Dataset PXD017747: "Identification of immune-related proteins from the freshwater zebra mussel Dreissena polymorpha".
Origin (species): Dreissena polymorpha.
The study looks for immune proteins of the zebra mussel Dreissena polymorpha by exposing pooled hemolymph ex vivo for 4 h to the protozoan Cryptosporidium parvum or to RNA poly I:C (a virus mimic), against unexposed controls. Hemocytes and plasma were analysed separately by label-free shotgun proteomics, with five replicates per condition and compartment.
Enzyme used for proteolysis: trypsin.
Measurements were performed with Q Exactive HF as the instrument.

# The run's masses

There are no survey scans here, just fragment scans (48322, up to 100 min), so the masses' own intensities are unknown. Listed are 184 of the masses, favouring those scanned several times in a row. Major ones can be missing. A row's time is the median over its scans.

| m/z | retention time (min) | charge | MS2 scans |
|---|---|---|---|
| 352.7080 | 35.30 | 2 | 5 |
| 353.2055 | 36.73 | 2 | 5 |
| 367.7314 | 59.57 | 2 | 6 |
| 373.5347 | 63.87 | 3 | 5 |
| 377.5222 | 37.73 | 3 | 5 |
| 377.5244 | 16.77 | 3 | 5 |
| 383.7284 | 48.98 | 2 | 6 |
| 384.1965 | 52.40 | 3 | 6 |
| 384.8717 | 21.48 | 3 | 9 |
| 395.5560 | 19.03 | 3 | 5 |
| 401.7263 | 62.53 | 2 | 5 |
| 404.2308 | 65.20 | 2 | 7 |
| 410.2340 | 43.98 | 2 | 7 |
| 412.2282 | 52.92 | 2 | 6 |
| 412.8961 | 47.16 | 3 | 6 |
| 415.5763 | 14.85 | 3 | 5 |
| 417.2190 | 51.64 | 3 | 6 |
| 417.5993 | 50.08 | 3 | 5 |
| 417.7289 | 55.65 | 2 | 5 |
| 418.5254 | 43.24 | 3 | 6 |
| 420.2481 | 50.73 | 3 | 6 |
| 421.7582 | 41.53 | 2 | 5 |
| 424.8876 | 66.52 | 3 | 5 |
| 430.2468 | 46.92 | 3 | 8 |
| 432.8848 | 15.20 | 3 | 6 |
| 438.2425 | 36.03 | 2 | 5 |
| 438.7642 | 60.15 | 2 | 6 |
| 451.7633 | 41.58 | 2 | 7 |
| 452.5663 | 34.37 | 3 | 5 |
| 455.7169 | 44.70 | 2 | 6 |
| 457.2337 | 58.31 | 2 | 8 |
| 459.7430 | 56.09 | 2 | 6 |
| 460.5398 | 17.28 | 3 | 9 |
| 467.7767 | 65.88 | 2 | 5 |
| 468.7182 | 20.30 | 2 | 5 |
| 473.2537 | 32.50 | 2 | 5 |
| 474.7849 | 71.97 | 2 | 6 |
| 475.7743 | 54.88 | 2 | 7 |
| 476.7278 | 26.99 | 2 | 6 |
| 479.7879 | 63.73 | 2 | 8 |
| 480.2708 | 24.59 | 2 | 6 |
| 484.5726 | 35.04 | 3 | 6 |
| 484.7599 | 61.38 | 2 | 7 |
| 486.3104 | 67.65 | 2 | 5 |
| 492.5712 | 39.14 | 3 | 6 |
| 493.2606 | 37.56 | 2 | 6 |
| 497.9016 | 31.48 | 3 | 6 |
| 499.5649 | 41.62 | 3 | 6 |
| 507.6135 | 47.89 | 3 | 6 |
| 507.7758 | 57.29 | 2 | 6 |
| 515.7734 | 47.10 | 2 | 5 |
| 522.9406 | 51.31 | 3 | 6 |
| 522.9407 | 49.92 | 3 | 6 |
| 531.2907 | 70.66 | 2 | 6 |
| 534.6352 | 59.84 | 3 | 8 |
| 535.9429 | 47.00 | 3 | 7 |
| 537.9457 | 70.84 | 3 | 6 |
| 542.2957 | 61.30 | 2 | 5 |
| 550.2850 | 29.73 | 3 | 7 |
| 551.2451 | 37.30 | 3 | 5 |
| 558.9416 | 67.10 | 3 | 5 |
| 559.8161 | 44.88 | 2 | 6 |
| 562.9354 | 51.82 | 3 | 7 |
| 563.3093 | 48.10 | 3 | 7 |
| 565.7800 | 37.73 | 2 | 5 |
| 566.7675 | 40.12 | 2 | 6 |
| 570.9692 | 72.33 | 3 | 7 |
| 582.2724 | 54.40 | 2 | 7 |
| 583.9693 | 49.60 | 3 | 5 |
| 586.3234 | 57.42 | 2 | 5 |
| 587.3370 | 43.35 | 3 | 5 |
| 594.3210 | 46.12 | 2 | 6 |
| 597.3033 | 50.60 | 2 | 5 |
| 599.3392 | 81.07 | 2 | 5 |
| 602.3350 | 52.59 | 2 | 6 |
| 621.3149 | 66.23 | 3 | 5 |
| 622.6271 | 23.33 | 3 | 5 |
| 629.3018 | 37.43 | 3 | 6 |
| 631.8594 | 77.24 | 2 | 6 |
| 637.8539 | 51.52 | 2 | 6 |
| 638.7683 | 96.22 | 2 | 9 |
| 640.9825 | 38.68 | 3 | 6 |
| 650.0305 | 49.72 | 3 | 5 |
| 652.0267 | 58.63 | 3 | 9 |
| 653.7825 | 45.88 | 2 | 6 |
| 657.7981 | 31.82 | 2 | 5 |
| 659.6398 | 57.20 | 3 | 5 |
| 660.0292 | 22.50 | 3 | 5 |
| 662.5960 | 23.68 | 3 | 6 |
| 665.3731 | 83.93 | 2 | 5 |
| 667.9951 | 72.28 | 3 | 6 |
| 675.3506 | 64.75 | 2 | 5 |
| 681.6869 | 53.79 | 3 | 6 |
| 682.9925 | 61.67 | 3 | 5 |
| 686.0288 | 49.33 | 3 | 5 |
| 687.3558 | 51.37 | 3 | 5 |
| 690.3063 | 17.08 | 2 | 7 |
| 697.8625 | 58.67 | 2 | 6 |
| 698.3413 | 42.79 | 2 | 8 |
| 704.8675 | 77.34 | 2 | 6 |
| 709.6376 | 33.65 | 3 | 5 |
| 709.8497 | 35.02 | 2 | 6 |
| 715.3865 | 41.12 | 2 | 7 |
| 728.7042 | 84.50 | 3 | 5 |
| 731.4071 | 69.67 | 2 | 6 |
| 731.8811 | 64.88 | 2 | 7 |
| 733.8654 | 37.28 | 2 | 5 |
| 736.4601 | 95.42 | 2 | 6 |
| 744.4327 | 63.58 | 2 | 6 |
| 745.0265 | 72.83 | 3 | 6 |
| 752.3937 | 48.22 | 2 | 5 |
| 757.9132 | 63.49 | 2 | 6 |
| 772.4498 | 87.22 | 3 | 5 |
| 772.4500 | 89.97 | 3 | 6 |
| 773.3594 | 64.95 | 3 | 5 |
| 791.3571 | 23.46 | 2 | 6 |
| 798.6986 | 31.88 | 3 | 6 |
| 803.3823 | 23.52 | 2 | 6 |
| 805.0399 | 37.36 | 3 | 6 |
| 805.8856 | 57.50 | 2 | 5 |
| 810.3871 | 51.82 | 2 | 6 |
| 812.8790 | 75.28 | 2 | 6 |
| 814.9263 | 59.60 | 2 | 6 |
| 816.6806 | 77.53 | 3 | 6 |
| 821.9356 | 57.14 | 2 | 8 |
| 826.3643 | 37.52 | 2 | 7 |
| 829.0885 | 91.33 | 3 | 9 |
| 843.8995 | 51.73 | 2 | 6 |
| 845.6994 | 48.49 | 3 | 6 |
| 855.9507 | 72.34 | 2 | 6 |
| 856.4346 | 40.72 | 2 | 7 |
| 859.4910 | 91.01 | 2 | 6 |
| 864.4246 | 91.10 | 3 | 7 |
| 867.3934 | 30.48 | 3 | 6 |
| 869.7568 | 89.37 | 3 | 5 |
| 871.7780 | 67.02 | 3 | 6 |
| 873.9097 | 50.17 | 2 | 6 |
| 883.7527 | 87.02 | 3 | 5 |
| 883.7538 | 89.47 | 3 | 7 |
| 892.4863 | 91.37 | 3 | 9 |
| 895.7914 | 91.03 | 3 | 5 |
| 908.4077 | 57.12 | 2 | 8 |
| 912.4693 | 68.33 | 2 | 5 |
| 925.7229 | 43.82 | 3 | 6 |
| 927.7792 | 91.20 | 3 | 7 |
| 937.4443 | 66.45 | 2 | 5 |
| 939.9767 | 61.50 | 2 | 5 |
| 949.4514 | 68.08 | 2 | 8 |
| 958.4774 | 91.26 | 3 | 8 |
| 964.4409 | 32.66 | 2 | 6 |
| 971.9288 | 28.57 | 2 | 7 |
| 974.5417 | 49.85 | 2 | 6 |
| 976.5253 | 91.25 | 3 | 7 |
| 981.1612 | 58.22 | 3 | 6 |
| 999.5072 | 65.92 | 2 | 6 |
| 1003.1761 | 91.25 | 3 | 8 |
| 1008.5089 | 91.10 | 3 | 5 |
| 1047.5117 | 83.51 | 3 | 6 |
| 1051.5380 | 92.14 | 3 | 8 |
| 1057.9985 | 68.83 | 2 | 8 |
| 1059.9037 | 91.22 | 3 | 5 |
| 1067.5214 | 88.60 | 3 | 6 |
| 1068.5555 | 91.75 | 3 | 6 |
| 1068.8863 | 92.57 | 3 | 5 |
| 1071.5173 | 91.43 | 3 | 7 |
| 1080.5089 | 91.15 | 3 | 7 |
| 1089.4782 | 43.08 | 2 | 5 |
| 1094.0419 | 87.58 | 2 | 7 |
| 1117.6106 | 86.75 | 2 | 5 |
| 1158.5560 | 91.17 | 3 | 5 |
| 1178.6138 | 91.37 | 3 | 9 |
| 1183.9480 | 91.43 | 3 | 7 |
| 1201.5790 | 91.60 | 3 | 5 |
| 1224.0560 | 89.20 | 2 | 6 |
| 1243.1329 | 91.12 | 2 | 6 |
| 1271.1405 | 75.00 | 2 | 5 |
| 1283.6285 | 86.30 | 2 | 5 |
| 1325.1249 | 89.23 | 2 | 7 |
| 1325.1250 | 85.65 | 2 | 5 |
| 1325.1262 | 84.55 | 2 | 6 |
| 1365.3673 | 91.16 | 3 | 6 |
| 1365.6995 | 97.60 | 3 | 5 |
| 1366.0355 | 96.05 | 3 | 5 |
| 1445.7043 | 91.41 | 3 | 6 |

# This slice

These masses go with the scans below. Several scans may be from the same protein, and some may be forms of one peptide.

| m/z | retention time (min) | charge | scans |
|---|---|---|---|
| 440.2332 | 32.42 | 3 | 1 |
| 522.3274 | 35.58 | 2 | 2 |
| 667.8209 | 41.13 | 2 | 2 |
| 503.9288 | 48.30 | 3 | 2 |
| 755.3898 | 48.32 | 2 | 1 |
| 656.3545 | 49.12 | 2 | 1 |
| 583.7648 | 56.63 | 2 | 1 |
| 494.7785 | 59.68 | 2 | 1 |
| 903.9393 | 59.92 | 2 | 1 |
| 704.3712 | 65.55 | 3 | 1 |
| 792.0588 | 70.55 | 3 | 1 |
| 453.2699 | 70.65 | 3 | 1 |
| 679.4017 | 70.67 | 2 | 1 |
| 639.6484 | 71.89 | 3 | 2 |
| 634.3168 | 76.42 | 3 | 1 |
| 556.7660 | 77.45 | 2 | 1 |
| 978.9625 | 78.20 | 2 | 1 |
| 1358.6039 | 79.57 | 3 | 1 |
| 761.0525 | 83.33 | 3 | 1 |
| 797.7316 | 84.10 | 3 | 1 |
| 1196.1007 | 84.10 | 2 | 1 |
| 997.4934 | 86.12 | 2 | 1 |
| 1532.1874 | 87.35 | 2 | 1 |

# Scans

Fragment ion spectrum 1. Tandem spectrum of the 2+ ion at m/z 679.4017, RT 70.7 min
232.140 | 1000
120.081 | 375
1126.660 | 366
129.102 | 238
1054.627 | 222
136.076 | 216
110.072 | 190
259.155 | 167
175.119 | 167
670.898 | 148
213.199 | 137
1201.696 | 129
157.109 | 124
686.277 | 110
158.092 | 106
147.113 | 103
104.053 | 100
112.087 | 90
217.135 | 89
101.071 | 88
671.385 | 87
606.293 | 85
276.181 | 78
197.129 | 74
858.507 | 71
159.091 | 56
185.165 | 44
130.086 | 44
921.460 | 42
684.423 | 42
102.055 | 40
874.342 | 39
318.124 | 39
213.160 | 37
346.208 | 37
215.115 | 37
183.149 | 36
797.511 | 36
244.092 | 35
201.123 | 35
Peptide call: RFPVALITLDGR 99%
From: Uncharacterized protein (DPMN_184266, A0A9D4I679)
Peak labels: Imm-R-NH3 at 112.087 | Imm-F at 120.081 | y1-H2O at 157.109 | y1-NH3 at 158.092 | y1 at 175.119 | int PV at 197.129 | y2-NH3 at 215.115 | y2 at 232.140 | a2 at 276.181 | precursor-NH3++ at 670.898 | b6 at 684.423 | b7 at 797.511 | y8 at 858.507 | y10 at 1054.627 | b10 at 1126.660 | y11 at 1201.696

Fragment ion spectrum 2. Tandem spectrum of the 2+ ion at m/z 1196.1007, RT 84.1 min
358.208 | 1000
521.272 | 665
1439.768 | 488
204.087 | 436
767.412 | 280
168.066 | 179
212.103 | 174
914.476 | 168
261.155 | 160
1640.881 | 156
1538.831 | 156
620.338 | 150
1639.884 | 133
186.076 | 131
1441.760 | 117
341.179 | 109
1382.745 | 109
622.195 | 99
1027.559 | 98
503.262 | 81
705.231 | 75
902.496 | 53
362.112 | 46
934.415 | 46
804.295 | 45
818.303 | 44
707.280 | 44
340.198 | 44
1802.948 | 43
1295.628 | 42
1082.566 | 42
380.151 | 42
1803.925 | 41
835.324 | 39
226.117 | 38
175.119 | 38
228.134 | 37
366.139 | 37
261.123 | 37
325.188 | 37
Peptide call: INSGGC[Carbamidomethyl]YTVGGQGLLFFVYPNK 90%
From: galactosylceramidase (DPMN_165280, A0A9D4IUG5)
Peak labels: int PN at 212.103 | b2 at 228.134 | int YP at 261.123 | y2 at 261.155 | y3-H2O at 340.198 | y3-NH3 at 341.179 | y3 at 358.208 | int SGGC[Carbamidomethyl] at 362.112 | y4-H2O at 503.262 | y4 at 521.272 | y5 at 620.338 | y6 at 767.412 | y7 at 914.476 | b9-H2O at 934.415 | y8 at 1027.559 | y12 at 1382.745 | y13 at 1439.768 | y14 at 1538.831 | y15 at 1639.884 | y15 iso1 at 1640.881 | y16 at 1802.948

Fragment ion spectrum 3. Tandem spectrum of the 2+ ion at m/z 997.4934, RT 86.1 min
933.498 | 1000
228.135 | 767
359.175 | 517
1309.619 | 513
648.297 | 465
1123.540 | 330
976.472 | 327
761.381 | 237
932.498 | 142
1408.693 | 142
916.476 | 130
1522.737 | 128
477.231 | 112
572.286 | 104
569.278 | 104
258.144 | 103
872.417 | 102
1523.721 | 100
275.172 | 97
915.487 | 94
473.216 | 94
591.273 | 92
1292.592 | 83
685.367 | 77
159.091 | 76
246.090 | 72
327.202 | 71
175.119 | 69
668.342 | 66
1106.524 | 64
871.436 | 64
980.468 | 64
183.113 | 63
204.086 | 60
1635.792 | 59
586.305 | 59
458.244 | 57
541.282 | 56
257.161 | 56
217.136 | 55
Peptide call: INMLNVWFSQIGNSDQK 99%
From: galactosylceramidase (DPMN_165280, A0A9D4IUG5)
Peak labels: Imm-W at 159.091 | b2 at 228.135 | int NM at 246.090 | y2-H2O at 257.161 | y2-NH3 at 258.144 | y2 at 275.172 | int LNV at 327.202 | b3 at 359.175 | int MLNV at 458.244 | int NMLN at 473.216 | y4 at 477.231 | b5-NH3 at 569.278 | b5 at 586.305 | y5 at 591.273 | y6 at 648.297 | b6-NH3 at 668.342 | b6 at 685.367 | y7 at 761.381 | y8-NH3 at 872.417 | y9 at 976.472 | y10-NH3 at 1106.524 | y10 at 1123.540 | y11-NH3 at 1292.592 | y11 at 1309.619 | y12 at 1408.693 | y13 at 1522.737

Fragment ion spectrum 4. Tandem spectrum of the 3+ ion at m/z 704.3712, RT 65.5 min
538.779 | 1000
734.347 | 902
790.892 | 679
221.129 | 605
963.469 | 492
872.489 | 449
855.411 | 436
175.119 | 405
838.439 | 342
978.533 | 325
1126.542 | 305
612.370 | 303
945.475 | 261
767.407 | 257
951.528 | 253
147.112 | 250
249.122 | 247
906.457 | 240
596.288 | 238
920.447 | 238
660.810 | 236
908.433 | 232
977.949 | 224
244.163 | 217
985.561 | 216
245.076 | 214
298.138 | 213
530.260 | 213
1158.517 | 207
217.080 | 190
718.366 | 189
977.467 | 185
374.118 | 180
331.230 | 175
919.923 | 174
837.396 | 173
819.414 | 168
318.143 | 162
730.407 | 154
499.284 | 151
Peptide call: AAIDKIPYIYGSTNSADALK 99%
From: Uncharacterized protein (DPMN_184266, A0A9D4I679)
Peak labels: y1 at 147.112 | y3 at 331.230 | b5 at 499.284 | b6 at 612.370 | y7 at 718.366 | y8 at 819.414 | b8 at 872.489 | y9 at 906.457 | y10-H2O at 945.475 | y10 at 963.469 | b9 at 985.561 | y11 at 1126.542

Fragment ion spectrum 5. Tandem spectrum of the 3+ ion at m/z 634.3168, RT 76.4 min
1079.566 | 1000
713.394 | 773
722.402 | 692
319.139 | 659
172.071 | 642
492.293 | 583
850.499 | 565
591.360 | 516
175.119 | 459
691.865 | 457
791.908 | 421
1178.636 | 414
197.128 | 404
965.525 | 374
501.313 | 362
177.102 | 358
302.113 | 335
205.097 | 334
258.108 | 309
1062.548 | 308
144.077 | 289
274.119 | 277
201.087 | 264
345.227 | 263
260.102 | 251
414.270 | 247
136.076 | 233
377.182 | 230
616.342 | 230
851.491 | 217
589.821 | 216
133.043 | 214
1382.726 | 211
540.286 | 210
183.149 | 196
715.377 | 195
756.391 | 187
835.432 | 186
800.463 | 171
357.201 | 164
Peptide call: NGFAEGFVNDKMVFGLR 99%
From: galactosylceramidase (DPMN_165280, A0A9D4IUG5)
Peak labels: a2 at 144.077 | b2 at 172.071 | y1 at 175.119 | int GF-CO at 177.102 | int AE at 201.087 | int GF at 205.097 | int AEG at 258.108 | b3-NH3 at 302.113 | b3 at 319.139 | y3 at 345.227 | y4 at 492.293 | y9++ at 540.286 | y10++ at 589.821 | y5 at 591.360 | y12++ at 691.865 | y6 at 722.402 | y13++ at 756.391 | y14++ at 791.908 | y7 at 850.499 | y8 at 965.525 | y9-NH3 at 1062.548 | y9 at 1079.566 | y10 at 1178.636 | y12 at 1382.726

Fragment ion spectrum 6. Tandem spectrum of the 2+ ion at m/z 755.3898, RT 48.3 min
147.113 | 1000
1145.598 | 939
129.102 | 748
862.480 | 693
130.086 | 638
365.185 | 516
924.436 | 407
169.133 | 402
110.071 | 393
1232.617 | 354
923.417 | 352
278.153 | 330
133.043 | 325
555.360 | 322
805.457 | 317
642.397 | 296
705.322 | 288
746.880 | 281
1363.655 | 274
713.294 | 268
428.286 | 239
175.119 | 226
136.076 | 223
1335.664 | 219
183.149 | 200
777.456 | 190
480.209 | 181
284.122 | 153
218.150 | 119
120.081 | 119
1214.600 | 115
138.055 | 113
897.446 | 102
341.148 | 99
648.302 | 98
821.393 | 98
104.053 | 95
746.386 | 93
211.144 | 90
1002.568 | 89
Peptide call: RATLLSYGPADSMK 99%
From: galactosylceramidase (DPMN_165280, A0A9D4IUG5)
Peak labels: Imm-M at 104.053 | y1-H2O at 129.102 | y1-NH3 at 130.086 | Imm-Y at 136.076 | y1 at 147.113 | y2 at 278.153 | int PAD at 284.122 | int GPAD at 341.148 | y3 at 365.185 | y4 at 480.209 | b5 at 555.360 | b6 at 642.397 | y6 at 648.302 | y7 at 705.322 | precursor-H2O++ at 746.386 | precursor-NH3++ at 746.880 | a7 at 777.456 | b7 at 805.457 | b8 at 862.480 | b11 at 1145.598 | b12-H2O at 1214.600 | b12 at 1232.617 | y13-H2O at 1335.664 | b13 at 1363.655

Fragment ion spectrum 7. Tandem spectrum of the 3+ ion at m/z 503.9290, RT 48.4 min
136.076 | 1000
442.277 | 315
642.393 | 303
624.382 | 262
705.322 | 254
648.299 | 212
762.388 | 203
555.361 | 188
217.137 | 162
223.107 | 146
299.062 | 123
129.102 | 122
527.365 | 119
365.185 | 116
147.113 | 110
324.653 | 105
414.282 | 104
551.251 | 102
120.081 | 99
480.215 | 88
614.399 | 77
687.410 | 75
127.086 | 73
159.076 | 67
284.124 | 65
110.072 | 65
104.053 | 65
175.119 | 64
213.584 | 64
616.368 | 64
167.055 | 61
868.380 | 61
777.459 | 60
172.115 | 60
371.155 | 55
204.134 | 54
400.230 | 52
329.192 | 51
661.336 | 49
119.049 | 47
The same neutral mass as scan 6, at another charge and at about the same time. Shared peaks include scan 6's b5, b6, y1, y3, y4, y6 and y7.
Peptide call: RATLLSYGPADSMK 99%
From: galactosylceramidase (DPMN_165280, A0A9D4IUG5)
Peak labels: Imm-M at 104.053 | y1-H2O at 129.102 | Imm-Y at 136.076 | y1 at 147.113 | int PAD at 284.124 | y6++ at 324.653 | b3 at 329.192 | y3 at 365.185 | int PADS at 371.155 | a4 at 414.282 | b4 at 442.277 | y4 at 480.215 | a5 at 527.365 | y5 at 551.251 | b5 at 555.361 | a6 at 614.399 | b6-H2O at 624.382 | b6 at 642.393 | y6 at 648.299 | y7 at 705.322 | y8 at 868.380

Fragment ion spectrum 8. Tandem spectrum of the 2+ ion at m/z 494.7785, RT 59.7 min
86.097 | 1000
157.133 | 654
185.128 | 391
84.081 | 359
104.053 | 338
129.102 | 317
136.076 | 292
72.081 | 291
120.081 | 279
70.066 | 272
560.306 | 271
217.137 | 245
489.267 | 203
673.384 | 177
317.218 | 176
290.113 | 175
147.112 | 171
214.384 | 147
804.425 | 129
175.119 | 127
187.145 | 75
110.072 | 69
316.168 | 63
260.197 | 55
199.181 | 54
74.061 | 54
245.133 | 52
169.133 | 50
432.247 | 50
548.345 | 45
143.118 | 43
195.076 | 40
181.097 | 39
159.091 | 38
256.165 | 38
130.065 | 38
Peptide call: ALMLAGN[Deamidated]GLK 99%
From: Uncharacterized protein (DPMN_001921, A0A9D4RQR9)
Peak labels: Imm-K-NH3 at 84.081 | Imm-L/I at 86.097 | Imm-M at 104.053 | y1-H2O at 129.102 | y1 at 147.112 | a2 at 157.133 | b2 at 185.128 | y5++ at 245.133 | y2 at 260.197 | b3 at 316.168 | y3 at 317.218 | y4 at 432.247 | y5 at 489.267 | y6 at 560.306 | y7 at 673.384 | y8 at 804.425

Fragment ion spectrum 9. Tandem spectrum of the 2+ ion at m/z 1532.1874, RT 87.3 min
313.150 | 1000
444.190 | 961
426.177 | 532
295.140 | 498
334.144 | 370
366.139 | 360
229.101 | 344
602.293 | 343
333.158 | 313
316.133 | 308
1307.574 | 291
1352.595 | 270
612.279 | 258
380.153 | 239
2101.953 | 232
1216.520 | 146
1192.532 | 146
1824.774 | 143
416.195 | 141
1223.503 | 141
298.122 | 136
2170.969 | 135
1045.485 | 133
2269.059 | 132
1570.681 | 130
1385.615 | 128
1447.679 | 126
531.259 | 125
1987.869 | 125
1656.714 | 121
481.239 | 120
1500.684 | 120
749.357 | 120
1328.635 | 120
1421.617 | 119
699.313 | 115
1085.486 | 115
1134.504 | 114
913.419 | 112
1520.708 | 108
Peptide call: MPSQPASGFAAFGTAGFGHADFDYISVMPS 90%
From: galactosylceramidase (DPMN_165280, A0A9D4IUG5)
Peak labels: b2 at 229.101 | int PSQ-H2O at 295.140 | b3-H2O at 298.122 | int PSQ at 313.150 | b3 at 316.133 | int AGFG at 333.158 | y3 at 334.144 | a4 at 416.195 | b4-H2O at 426.177 | b4 at 444.190 | int PSQPA at 481.239 | int PASGFA at 531.259 | b6 at 612.279 | b7 at 699.313 | b11 at 1045.485 | b23++ at 1134.504 | b12 at 1192.532 | b26-NH3++ at 1307.574 | b21-H2O at 1987.869

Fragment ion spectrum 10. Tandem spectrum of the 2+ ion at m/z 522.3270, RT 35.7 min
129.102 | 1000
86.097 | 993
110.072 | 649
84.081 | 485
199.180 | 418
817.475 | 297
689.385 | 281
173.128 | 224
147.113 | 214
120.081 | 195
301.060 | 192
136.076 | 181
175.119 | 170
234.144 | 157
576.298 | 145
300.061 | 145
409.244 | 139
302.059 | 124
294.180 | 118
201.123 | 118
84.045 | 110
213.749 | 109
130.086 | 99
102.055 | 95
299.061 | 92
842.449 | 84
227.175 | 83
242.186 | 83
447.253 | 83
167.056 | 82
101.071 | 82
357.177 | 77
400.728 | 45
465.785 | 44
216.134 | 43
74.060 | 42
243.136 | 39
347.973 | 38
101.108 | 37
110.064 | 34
Peptide call: LLKLENVSK 99%
From: C1q domain-containing protein (DPMN_045756, A0A9D4D6K5)
Peak labels: Imm-E-H2O at 84.045 | Imm-K-NH3 at 84.081 | Imm-L/I at 86.097 | Imm-K at 101.108 | Imm-E at 102.055 | y1-H2O at 129.102 | y1-NH3 at 130.086 | y1 at 147.113 | a2 at 199.180 | y2-H2O at 216.134 | b2 at 227.175 | y2 at 234.144 | int LEN at 357.177 | y7-NH3++ at 400.728 | y7++ at 409.244 | y4 at 447.253 | y8++ at 465.785 | y5 at 576.298 | y6 at 689.385 | y7 at 817.475

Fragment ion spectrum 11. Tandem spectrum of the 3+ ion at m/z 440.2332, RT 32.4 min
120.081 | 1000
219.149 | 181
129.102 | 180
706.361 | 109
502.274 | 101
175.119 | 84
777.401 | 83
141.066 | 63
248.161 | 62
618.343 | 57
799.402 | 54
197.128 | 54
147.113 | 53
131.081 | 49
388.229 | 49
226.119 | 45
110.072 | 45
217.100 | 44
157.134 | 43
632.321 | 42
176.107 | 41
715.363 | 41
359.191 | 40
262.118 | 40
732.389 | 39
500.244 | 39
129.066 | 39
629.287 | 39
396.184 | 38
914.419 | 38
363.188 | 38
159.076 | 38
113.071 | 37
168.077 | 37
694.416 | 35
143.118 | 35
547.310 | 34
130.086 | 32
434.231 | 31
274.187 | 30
Peptide call: QGLDKAGFNNVR 99%
From: galactosylceramidase (DPMN_165280, A0A9D4IUG5)
Peak labels: Imm-F at 120.081 | int AG at 129.066 | b2-H2O at 168.077 | y1 at 175.119 | int FN at 262.118 | y2 at 274.187 | y3 at 388.229 | b4-H2O at 396.184 | precursor-H2O+++ at 434.231 | y4 at 502.274 | y5-NH3 at 632.321 | y6 at 706.361 | y7 at 777.401 | b8-H2O at 799.402
Another precursor seems to contribute: FVGTDGIEHTDK [z=3] - y1 at 147.113 | y3 at 363.188 | y4 at 500.244 | y5 at 629.287 | y8 at 914.419

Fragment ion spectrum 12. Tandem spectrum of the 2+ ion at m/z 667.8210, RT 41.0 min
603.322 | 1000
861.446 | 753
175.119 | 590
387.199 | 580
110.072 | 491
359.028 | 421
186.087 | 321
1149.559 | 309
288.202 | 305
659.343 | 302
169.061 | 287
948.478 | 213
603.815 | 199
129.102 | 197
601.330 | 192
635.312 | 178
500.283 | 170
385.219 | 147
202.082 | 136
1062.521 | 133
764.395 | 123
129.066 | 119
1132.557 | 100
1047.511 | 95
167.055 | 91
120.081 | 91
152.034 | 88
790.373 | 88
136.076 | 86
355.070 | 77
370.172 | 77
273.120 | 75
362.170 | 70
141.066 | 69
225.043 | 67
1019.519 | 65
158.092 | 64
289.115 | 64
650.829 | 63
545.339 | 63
Peptide call: GQSNSPYTLPDR 99%
From: galactosylceramidase (DPMN_165280, A0A9D4IUG5)
Peak labels: Imm-Y at 136.076 | a2 at 158.092 | b2-NH3 at 169.061 | y1 at 175.119 | b2 at 186.087 | int SN at 202.082 | b3 at 273.120 | int SNS at 289.115 | int PYT at 362.170 | y3-NH3 at 370.172 | y3 at 387.199 | y4 at 500.283 | y5 at 601.330 | y6 at 764.395 | y7 at 861.446 | y8 at 948.478 | y9 at 1062.521 | y10 at 1149.559
Another precursor seems to contribute: RLDEFEKELR [z=2] - y2 at 288.202 | b3 at 385.219 | y4 at 545.339 | b6 at 790.373 | b8 at 1047.511

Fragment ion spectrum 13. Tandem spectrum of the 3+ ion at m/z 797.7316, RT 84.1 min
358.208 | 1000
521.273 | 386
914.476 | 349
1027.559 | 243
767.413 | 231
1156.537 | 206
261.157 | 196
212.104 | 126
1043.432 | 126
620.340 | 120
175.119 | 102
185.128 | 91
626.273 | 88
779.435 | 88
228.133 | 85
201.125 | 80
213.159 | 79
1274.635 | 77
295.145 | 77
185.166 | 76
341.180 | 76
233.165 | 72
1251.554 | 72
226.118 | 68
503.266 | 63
Same neutral mass as scan 2, at another charge and at about the same time. The peaks in common include scan 2's b2, y2, y3, y4, y5, y6, y7 and y8.
Peptide call: INSGGC[Carbamidomethyl]YTVGGQGLLFFVYPNK 90%
From: galactosylceramidase (DPMN_165280, A0A9D4IUG5)
Peak labels: int TV at 201.125 | int PN at 212.104 | b2 at 228.133 | y2 at 261.157 | int FF at 295.145 | y3-NH3 at 341.180 | y3 at 358.208 | y4 at 521.273 | y5 at 620.340 | y6 at 767.413 | y7 at 914.476 | y8 at 1027.559 | b13 at 1251.554

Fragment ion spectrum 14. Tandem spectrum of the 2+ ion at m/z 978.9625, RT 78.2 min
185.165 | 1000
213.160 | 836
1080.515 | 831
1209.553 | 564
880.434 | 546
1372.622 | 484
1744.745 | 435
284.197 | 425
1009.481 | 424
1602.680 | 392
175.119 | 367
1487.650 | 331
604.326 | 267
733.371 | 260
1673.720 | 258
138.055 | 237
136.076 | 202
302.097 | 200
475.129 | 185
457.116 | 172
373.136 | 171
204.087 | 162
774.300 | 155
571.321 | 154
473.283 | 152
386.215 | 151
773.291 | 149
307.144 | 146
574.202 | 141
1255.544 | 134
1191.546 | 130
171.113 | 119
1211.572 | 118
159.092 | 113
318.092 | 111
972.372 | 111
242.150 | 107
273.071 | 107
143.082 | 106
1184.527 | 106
Peptide call: IVAADDYEAEFEMNLAR 90%
From: galactosylceramidase (DPMN_165280, A0A9D4IUG5)
Peak labels: Imm-Y at 136.076 | int AA at 143.082 | int VA at 171.113 | y1 at 175.119 | a2 at 185.165 | b2 at 213.160 | int VAA at 242.150 | b3 at 284.197 | int ADD at 302.097 | int AADD at 373.136 | y4 at 473.283 | y5 at 604.326 | y6 at 733.371 | y7 at 880.434 | y8 at 1009.481 | y9 at 1080.515 | y10-H2O at 1191.546 | y10 at 1209.553 | y11 at 1372.622 | y12 at 1487.650 | y13 at 1602.680 | y14 at 1673.720 | y15 at 1744.745

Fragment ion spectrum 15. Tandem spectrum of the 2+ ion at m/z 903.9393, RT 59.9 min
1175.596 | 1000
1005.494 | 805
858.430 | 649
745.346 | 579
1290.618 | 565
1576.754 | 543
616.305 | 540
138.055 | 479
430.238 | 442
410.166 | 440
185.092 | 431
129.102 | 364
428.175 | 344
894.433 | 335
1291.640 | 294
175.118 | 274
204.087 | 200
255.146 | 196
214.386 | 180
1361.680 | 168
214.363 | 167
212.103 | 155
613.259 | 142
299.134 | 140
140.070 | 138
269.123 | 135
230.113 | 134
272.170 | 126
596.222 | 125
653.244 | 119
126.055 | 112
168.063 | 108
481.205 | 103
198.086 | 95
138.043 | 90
Peptide call: QTGGTADGLFIEGEGTPR selected as M+1 99%
From: Uncharacterized protein (DPMN_184266, A0A9D4I679)
Peak labels: y1 at 175.118 | b2-H2O at 212.103 | b2 at 230.113 | y2-NH3 at 255.146 | b3-H2O at 269.123 | y2 at 272.170 | b5-NH3 at 428.175 | y4 at 430.238 | b7-H2O at 613.259 | y6 at 616.305 | y7 at 745.346 | y8 at 858.430 | precursor-H2O++ at 894.433 | y9 at 1005.494 | y11 at 1175.596 | y12 at 1290.618 | y13 at 1361.680 | y16 at 1576.754

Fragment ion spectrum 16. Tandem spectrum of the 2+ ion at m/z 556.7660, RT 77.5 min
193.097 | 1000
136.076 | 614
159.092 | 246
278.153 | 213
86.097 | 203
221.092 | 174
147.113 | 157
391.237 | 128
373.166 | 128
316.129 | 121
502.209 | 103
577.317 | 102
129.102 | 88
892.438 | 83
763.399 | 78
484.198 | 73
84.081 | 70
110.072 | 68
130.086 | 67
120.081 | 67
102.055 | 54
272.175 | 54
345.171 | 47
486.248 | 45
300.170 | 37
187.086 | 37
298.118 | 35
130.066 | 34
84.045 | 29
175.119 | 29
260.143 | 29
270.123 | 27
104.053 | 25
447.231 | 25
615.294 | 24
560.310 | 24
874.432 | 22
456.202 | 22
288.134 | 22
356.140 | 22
Peptide call: GYEWWIMK 99%
From: galactosylceramidase (DPMN_165280, A0A9D4IUG5)
Peak labels: Imm-E-H2O at 84.045 | Imm-K-NH3 at 84.081 | Imm-L/I at 86.097 | Imm-E at 102.055 | Imm-M at 104.053 | y1-H2O at 129.102 | y1-NH3 at 130.086 | Imm-Y at 136.076 | y1 at 147.113 | Imm-W at 159.092 | a2 at 193.097 | b2 at 221.092 | y2-H2O at 260.143 | int WI-CO at 272.175 | y2 at 278.153 | int EW-CO at 288.134 | int EW-H2O at 298.118 | int WI at 300.170 | int EW at 316.129 | int WW-CO at 345.171 | int WW at 373.166 | y3 at 391.237 | int EWW-H2O at 484.198 | int WWI at 486.248 | int EWW at 502.209 | y4 at 577.317 | int EWWI at 615.294 | y5 at 763.399 | y6-H2O at 874.432 | y6 at 892.438

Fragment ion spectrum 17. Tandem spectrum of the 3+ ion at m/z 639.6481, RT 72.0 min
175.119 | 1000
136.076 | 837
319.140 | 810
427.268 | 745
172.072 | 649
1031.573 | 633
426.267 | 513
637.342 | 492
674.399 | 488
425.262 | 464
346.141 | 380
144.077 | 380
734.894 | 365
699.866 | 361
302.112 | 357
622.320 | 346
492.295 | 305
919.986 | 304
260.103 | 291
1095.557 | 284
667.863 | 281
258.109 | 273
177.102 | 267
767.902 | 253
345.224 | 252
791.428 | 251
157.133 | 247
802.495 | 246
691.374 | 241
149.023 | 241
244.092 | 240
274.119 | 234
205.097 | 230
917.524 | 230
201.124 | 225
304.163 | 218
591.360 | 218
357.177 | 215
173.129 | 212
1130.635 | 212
Against scan 5, this peptide measures about 15.99 Da heavier. Recurring here: scan 5's b2, b3, y1, y3, y4 and y5. Shifted by that mass, divided by the ion's charge: scan 5's y9 to 1095.557, y12++ to 699.866.
Peptide call: NGFAEGFVNDKM[Oxidation]VFGLR 99%
From: galactosylceramidase (DPMN_165280, A0A9D4IUG5)
Peak labels: a2 at 144.077 | b2 at 172.072 | y1 at 175.119 | int AEG at 258.109 | b3-NH3 at 302.112 | int GFV at 304.163 | b3 at 319.140 | y3 at 345.224 | y4 at 492.295 | y5 at 591.360 | y12-CH4SO++ at 667.863 | y6-CH4SO at 674.399 | y12++ at 699.866 | y7-CH4SO at 802.495 | y8-CH4SO at 917.524 | y9 at 1095.557 | y10-CH4SO at 1130.635

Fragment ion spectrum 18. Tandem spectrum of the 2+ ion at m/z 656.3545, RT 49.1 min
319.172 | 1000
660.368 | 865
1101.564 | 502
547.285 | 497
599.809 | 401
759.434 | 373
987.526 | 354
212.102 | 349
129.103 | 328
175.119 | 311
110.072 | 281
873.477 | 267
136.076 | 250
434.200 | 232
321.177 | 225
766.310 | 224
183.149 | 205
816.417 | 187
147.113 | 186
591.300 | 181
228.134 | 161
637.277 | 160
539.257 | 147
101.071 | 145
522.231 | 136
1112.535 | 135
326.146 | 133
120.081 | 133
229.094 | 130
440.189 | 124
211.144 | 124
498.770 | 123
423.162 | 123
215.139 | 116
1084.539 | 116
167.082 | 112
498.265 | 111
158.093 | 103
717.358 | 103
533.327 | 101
Peptide call: LPNNNVILDGSR 99%
From: Uncharacterized protein (DPMN_184266, A0A9D4I679)
Peak labels: y1-NH3 at 158.093 | y1 at 175.119 | a2 at 183.149 | b2 at 211.144 | int PN at 212.102 | int NN at 229.094 | y3 at 319.172 | int PNN at 326.146 | y4 at 434.200 | int PNNN at 440.189 | int PNNNV at 539.257 | y5 at 547.285 | y11-NH3++ at 591.300 | y11++ at 599.809 | y6 at 660.368 | y7 at 759.434 | y8 at 873.477 | y9 at 987.526 | y10-NH3 at 1084.539 | y10 at 1101.564

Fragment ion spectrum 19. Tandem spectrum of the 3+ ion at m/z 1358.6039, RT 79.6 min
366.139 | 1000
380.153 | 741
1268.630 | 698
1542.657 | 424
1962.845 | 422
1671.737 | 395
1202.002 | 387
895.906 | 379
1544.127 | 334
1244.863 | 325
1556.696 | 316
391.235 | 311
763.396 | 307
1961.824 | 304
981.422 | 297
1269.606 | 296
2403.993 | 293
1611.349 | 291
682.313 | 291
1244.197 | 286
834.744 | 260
Peptide call: VEIGGGSMSGIGSEASHIYYDGDENYDRGYEWWIMK selected as M+2 60%; none of these 40%
From: galactosylceramidase (DPMN_165280, A0A9D4IUG5), if the peptide is right
Peak labels: y3 at 391.235 | y5 at 763.396 | y15++ at 981.422 | y18++ at 1202.002 | y33+++ at 1244.197 | y9 at 1268.630 | y25++ at 1542.657 | b17 at 1556.696 | y15 at 1961.824

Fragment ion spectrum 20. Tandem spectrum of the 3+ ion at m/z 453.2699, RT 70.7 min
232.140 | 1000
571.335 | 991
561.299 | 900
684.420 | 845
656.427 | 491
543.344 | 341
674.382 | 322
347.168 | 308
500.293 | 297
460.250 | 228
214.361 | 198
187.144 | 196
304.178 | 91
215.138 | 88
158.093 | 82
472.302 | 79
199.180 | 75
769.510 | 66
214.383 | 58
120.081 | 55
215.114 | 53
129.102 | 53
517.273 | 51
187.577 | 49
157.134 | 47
Peptide call: RFPVALITLDGR 99%
From: Uncharacterized protein (DPMN_184266, A0A9D4I679)
Peak labels: Imm-F at 120.081 | y1-NH3 at 158.093 | int IT-CO at 187.144 | y2-NH3 at 215.114 | int IT at 215.138 | y2 at 232.140 | b2 at 304.178 | y3 at 347.168 | y4 at 460.250 | a4 at 472.302 | b4 at 500.293 | a5 at 543.344 | y5 at 561.299 | b5 at 571.335 | a6 at 656.427 | y6 at 674.382 | b6 at 684.420

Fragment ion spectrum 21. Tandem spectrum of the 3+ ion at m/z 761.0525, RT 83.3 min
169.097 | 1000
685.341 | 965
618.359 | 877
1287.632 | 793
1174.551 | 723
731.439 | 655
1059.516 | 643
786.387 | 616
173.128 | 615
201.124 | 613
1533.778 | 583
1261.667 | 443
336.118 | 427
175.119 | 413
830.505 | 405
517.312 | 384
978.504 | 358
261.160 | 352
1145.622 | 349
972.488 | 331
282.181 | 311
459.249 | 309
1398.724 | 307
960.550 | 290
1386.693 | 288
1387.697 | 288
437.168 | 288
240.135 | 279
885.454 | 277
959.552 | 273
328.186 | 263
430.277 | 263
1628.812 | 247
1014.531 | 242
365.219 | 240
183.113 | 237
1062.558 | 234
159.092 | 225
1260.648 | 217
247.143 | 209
Peptide call: VTGYDVIFVLDSSVTPEHFR 99%
From: Uncharacterized protein (DPMN_184266, A0A9D4I679)
Peak labels: a2 at 173.128 | y1 at 175.119 | b2-H2O at 183.113 | b2 at 201.124 | b3-H2O at 240.135 | int FV at 247.143 | int IF at 261.160 | int DVI at 328.186 | int GYD at 336.118 | int TGYD at 437.168 | y3 at 459.249 | y5 at 685.341 | y6 at 786.387 | y7 at 885.454 | y8 at 972.488 | y9 at 1059.516 | y10 at 1174.551 | y11 at 1287.632 | y12 at 1386.693 | y12 iso1 at 1387.697 | y13 at 1533.778

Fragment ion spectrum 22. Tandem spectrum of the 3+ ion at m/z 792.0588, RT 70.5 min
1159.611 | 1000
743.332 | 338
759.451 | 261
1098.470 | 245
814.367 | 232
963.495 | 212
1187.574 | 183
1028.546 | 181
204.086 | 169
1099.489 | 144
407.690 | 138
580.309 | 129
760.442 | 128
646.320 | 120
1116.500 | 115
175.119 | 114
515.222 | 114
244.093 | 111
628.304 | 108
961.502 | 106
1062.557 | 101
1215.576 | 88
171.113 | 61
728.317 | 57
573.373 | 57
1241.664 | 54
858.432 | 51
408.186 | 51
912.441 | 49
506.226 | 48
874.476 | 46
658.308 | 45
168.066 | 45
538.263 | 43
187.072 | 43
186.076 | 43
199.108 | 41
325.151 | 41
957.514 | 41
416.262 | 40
Peptide call: NRDELDAQSSVPTSDWALTIR 99%
From: Uncharacterized protein (DPMN_184266, A0A9D4I679)
Peak labels: int PT-CO at 171.113 | y1 at 175.119 | int DA at 187.072 | int PT at 199.108 | b7++ at 407.690 | b9-H2O++ at 506.226 | b4 at 515.222 | y5 at 573.373 | y10++ at 580.309 | b5 at 628.304 | b6 at 743.332 | y6 at 759.451 | b7 at 814.367 | y7 at 874.476 | y8 at 961.502 | y9 at 1062.557 | b10-H2O at 1098.470 | b10 at 1116.500 | y10 at 1159.611 | y11-NH3 at 1241.664

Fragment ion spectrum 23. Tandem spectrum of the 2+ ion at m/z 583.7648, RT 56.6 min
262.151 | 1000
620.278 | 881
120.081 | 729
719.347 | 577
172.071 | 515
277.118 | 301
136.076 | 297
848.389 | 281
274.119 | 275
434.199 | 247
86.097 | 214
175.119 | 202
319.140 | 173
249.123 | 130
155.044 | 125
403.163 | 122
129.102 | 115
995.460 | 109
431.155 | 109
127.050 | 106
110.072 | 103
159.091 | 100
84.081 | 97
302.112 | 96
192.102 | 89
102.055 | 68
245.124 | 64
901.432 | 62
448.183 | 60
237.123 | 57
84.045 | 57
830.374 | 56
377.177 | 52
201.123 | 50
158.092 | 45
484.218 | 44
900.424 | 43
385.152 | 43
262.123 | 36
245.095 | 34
Peptide call: GNFEVWGDSR 99%
From: galactosylceramidase (DPMN_165280, A0A9D4IUG5)
Peak labels: Imm-E-H2O at 84.045 | Imm-E at 102.055 | Imm-F at 120.081 | b2-NH3 at 155.044 | y1-NH3 at 158.092 | Imm-W at 159.091 | b2 at 172.071 | y1 at 175.119 | y2-NH3 at 245.124 | int FE-CO at 249.123 | y2 at 262.151 | int FE at 277.118 | b3-NH3 at 302.112 | b3 at 319.140 | y3 at 377.177 | b4-NH3 at 431.155 | y4 at 434.199 | b4 at 448.183 | y5 at 620.278 | y6 at 719.347 | y7-H2O at 830.374 | y7 at 848.389 | y8 at 995.460

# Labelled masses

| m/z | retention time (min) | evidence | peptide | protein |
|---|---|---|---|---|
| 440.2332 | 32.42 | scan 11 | QGLDKAGFNNVR | galactosylceramidase (A0A9D4IUG5) |
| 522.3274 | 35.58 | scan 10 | LLKLENVSK | C1q domain-containing protein (A0A9D4D6K5) |
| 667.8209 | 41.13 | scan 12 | GQSNSPYTLPDR | galactosylceramidase (A0A9D4IUG5) |
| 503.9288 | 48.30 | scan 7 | RATLLSYGPADSMK | galactosylceramidase (A0A9D4IUG5) |
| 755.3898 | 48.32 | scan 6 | RATLLSYGPADSMK | galactosylceramidase (A0A9D4IUG5) |
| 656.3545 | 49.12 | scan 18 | LPNNNVILDGSR | Uncharacterized protein (A0A9D4I679) |
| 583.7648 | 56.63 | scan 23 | GNFEVWGDSR | galactosylceramidase (A0A9D4IUG5) |
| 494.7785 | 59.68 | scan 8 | ALMLAGN[Deamidated]GLK | Uncharacterized protein (A0A9D4RQR9) |
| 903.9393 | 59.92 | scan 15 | QTGGTADGLFIEGEGTPR selected as M+1 | Uncharacterized protein (A0A9D4I679) |
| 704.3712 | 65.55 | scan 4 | AAIDKIPYIYGSTNSADALK | Uncharacterized protein (A0A9D4I679) |
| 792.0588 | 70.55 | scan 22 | NRDELDAQSSVPTSDWALTIR | Uncharacterized protein (A0A9D4I679) |
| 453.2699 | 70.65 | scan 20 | RFPVALITLDGR | Uncharacterized protein (A0A9D4I679) |
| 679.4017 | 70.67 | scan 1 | RFPVALITLDGR | Uncharacterized protein (A0A9D4I679) |
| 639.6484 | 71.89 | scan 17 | NGFAEGFVNDKM[Oxidation]VFGLR | galactosylceramidase (A0A9D4IUG5) |
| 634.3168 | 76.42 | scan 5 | NGFAEGFVNDKMVFGLR | galactosylceramidase (A0A9D4IUG5) |
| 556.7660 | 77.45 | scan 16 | GYEWWIMK | galactosylceramidase (A0A9D4IUG5) |
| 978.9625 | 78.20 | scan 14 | IVAADDYEAEFEMNLAR | galactosylceramidase (A0A9D4IUG5) |
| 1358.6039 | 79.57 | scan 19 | VEIGGGSMSGIGSEASHIYYDGDENYDRGYEWWIMK selected as M+2 (uncertain) | galactosylceramidase (A0A9D4IUG5), if the peptide is right |
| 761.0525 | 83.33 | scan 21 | VTGYDVIFVLDSSVTPEHFR | Uncharacterized protein (A0A9D4I679) |
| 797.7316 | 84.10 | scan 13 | INSGGC[Carbamidomethyl]YTVGGQGLLFFVYPNK | galactosylceramidase (A0A9D4IUG5) |
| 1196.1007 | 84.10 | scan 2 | INSGGC[Carbamidomethyl]YTVGGQGLLFFVYPNK | galactosylceramidase (A0A9D4IUG5) |
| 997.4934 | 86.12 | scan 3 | INMLNVWFSQIGNSDQK | galactosylceramidase (A0A9D4IUG5) |
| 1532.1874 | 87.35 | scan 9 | MPSQPASGFAAFGTAGFGHADFDYISVMPS | galactosylceramidase (A0A9D4IUG5) |

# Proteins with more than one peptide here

- Scans 1, 4, 15, 18, 20, 21 and 22: 6 peptides of Uncharacterized protein (DPMN_184266, A0A9D4I679). These scans cover residues 1319-1338, 1454-1465, 1570-1587, 2699-2710, 2970-2989 and 3116-3136 of its 3539 residues.
- Scans 2, 3, 5, 6, 7, 9, 11, 12, 13, 14, 16, 17 and 23: 10 peptides of galactosylceramidase (DPMN_165280, A0A9D4IUG5). These scans cover residues 103-110, 135-146, 187-215, 406-422, 568-613 and 626-672 of its 672 residues. Scan 19 may belong here too.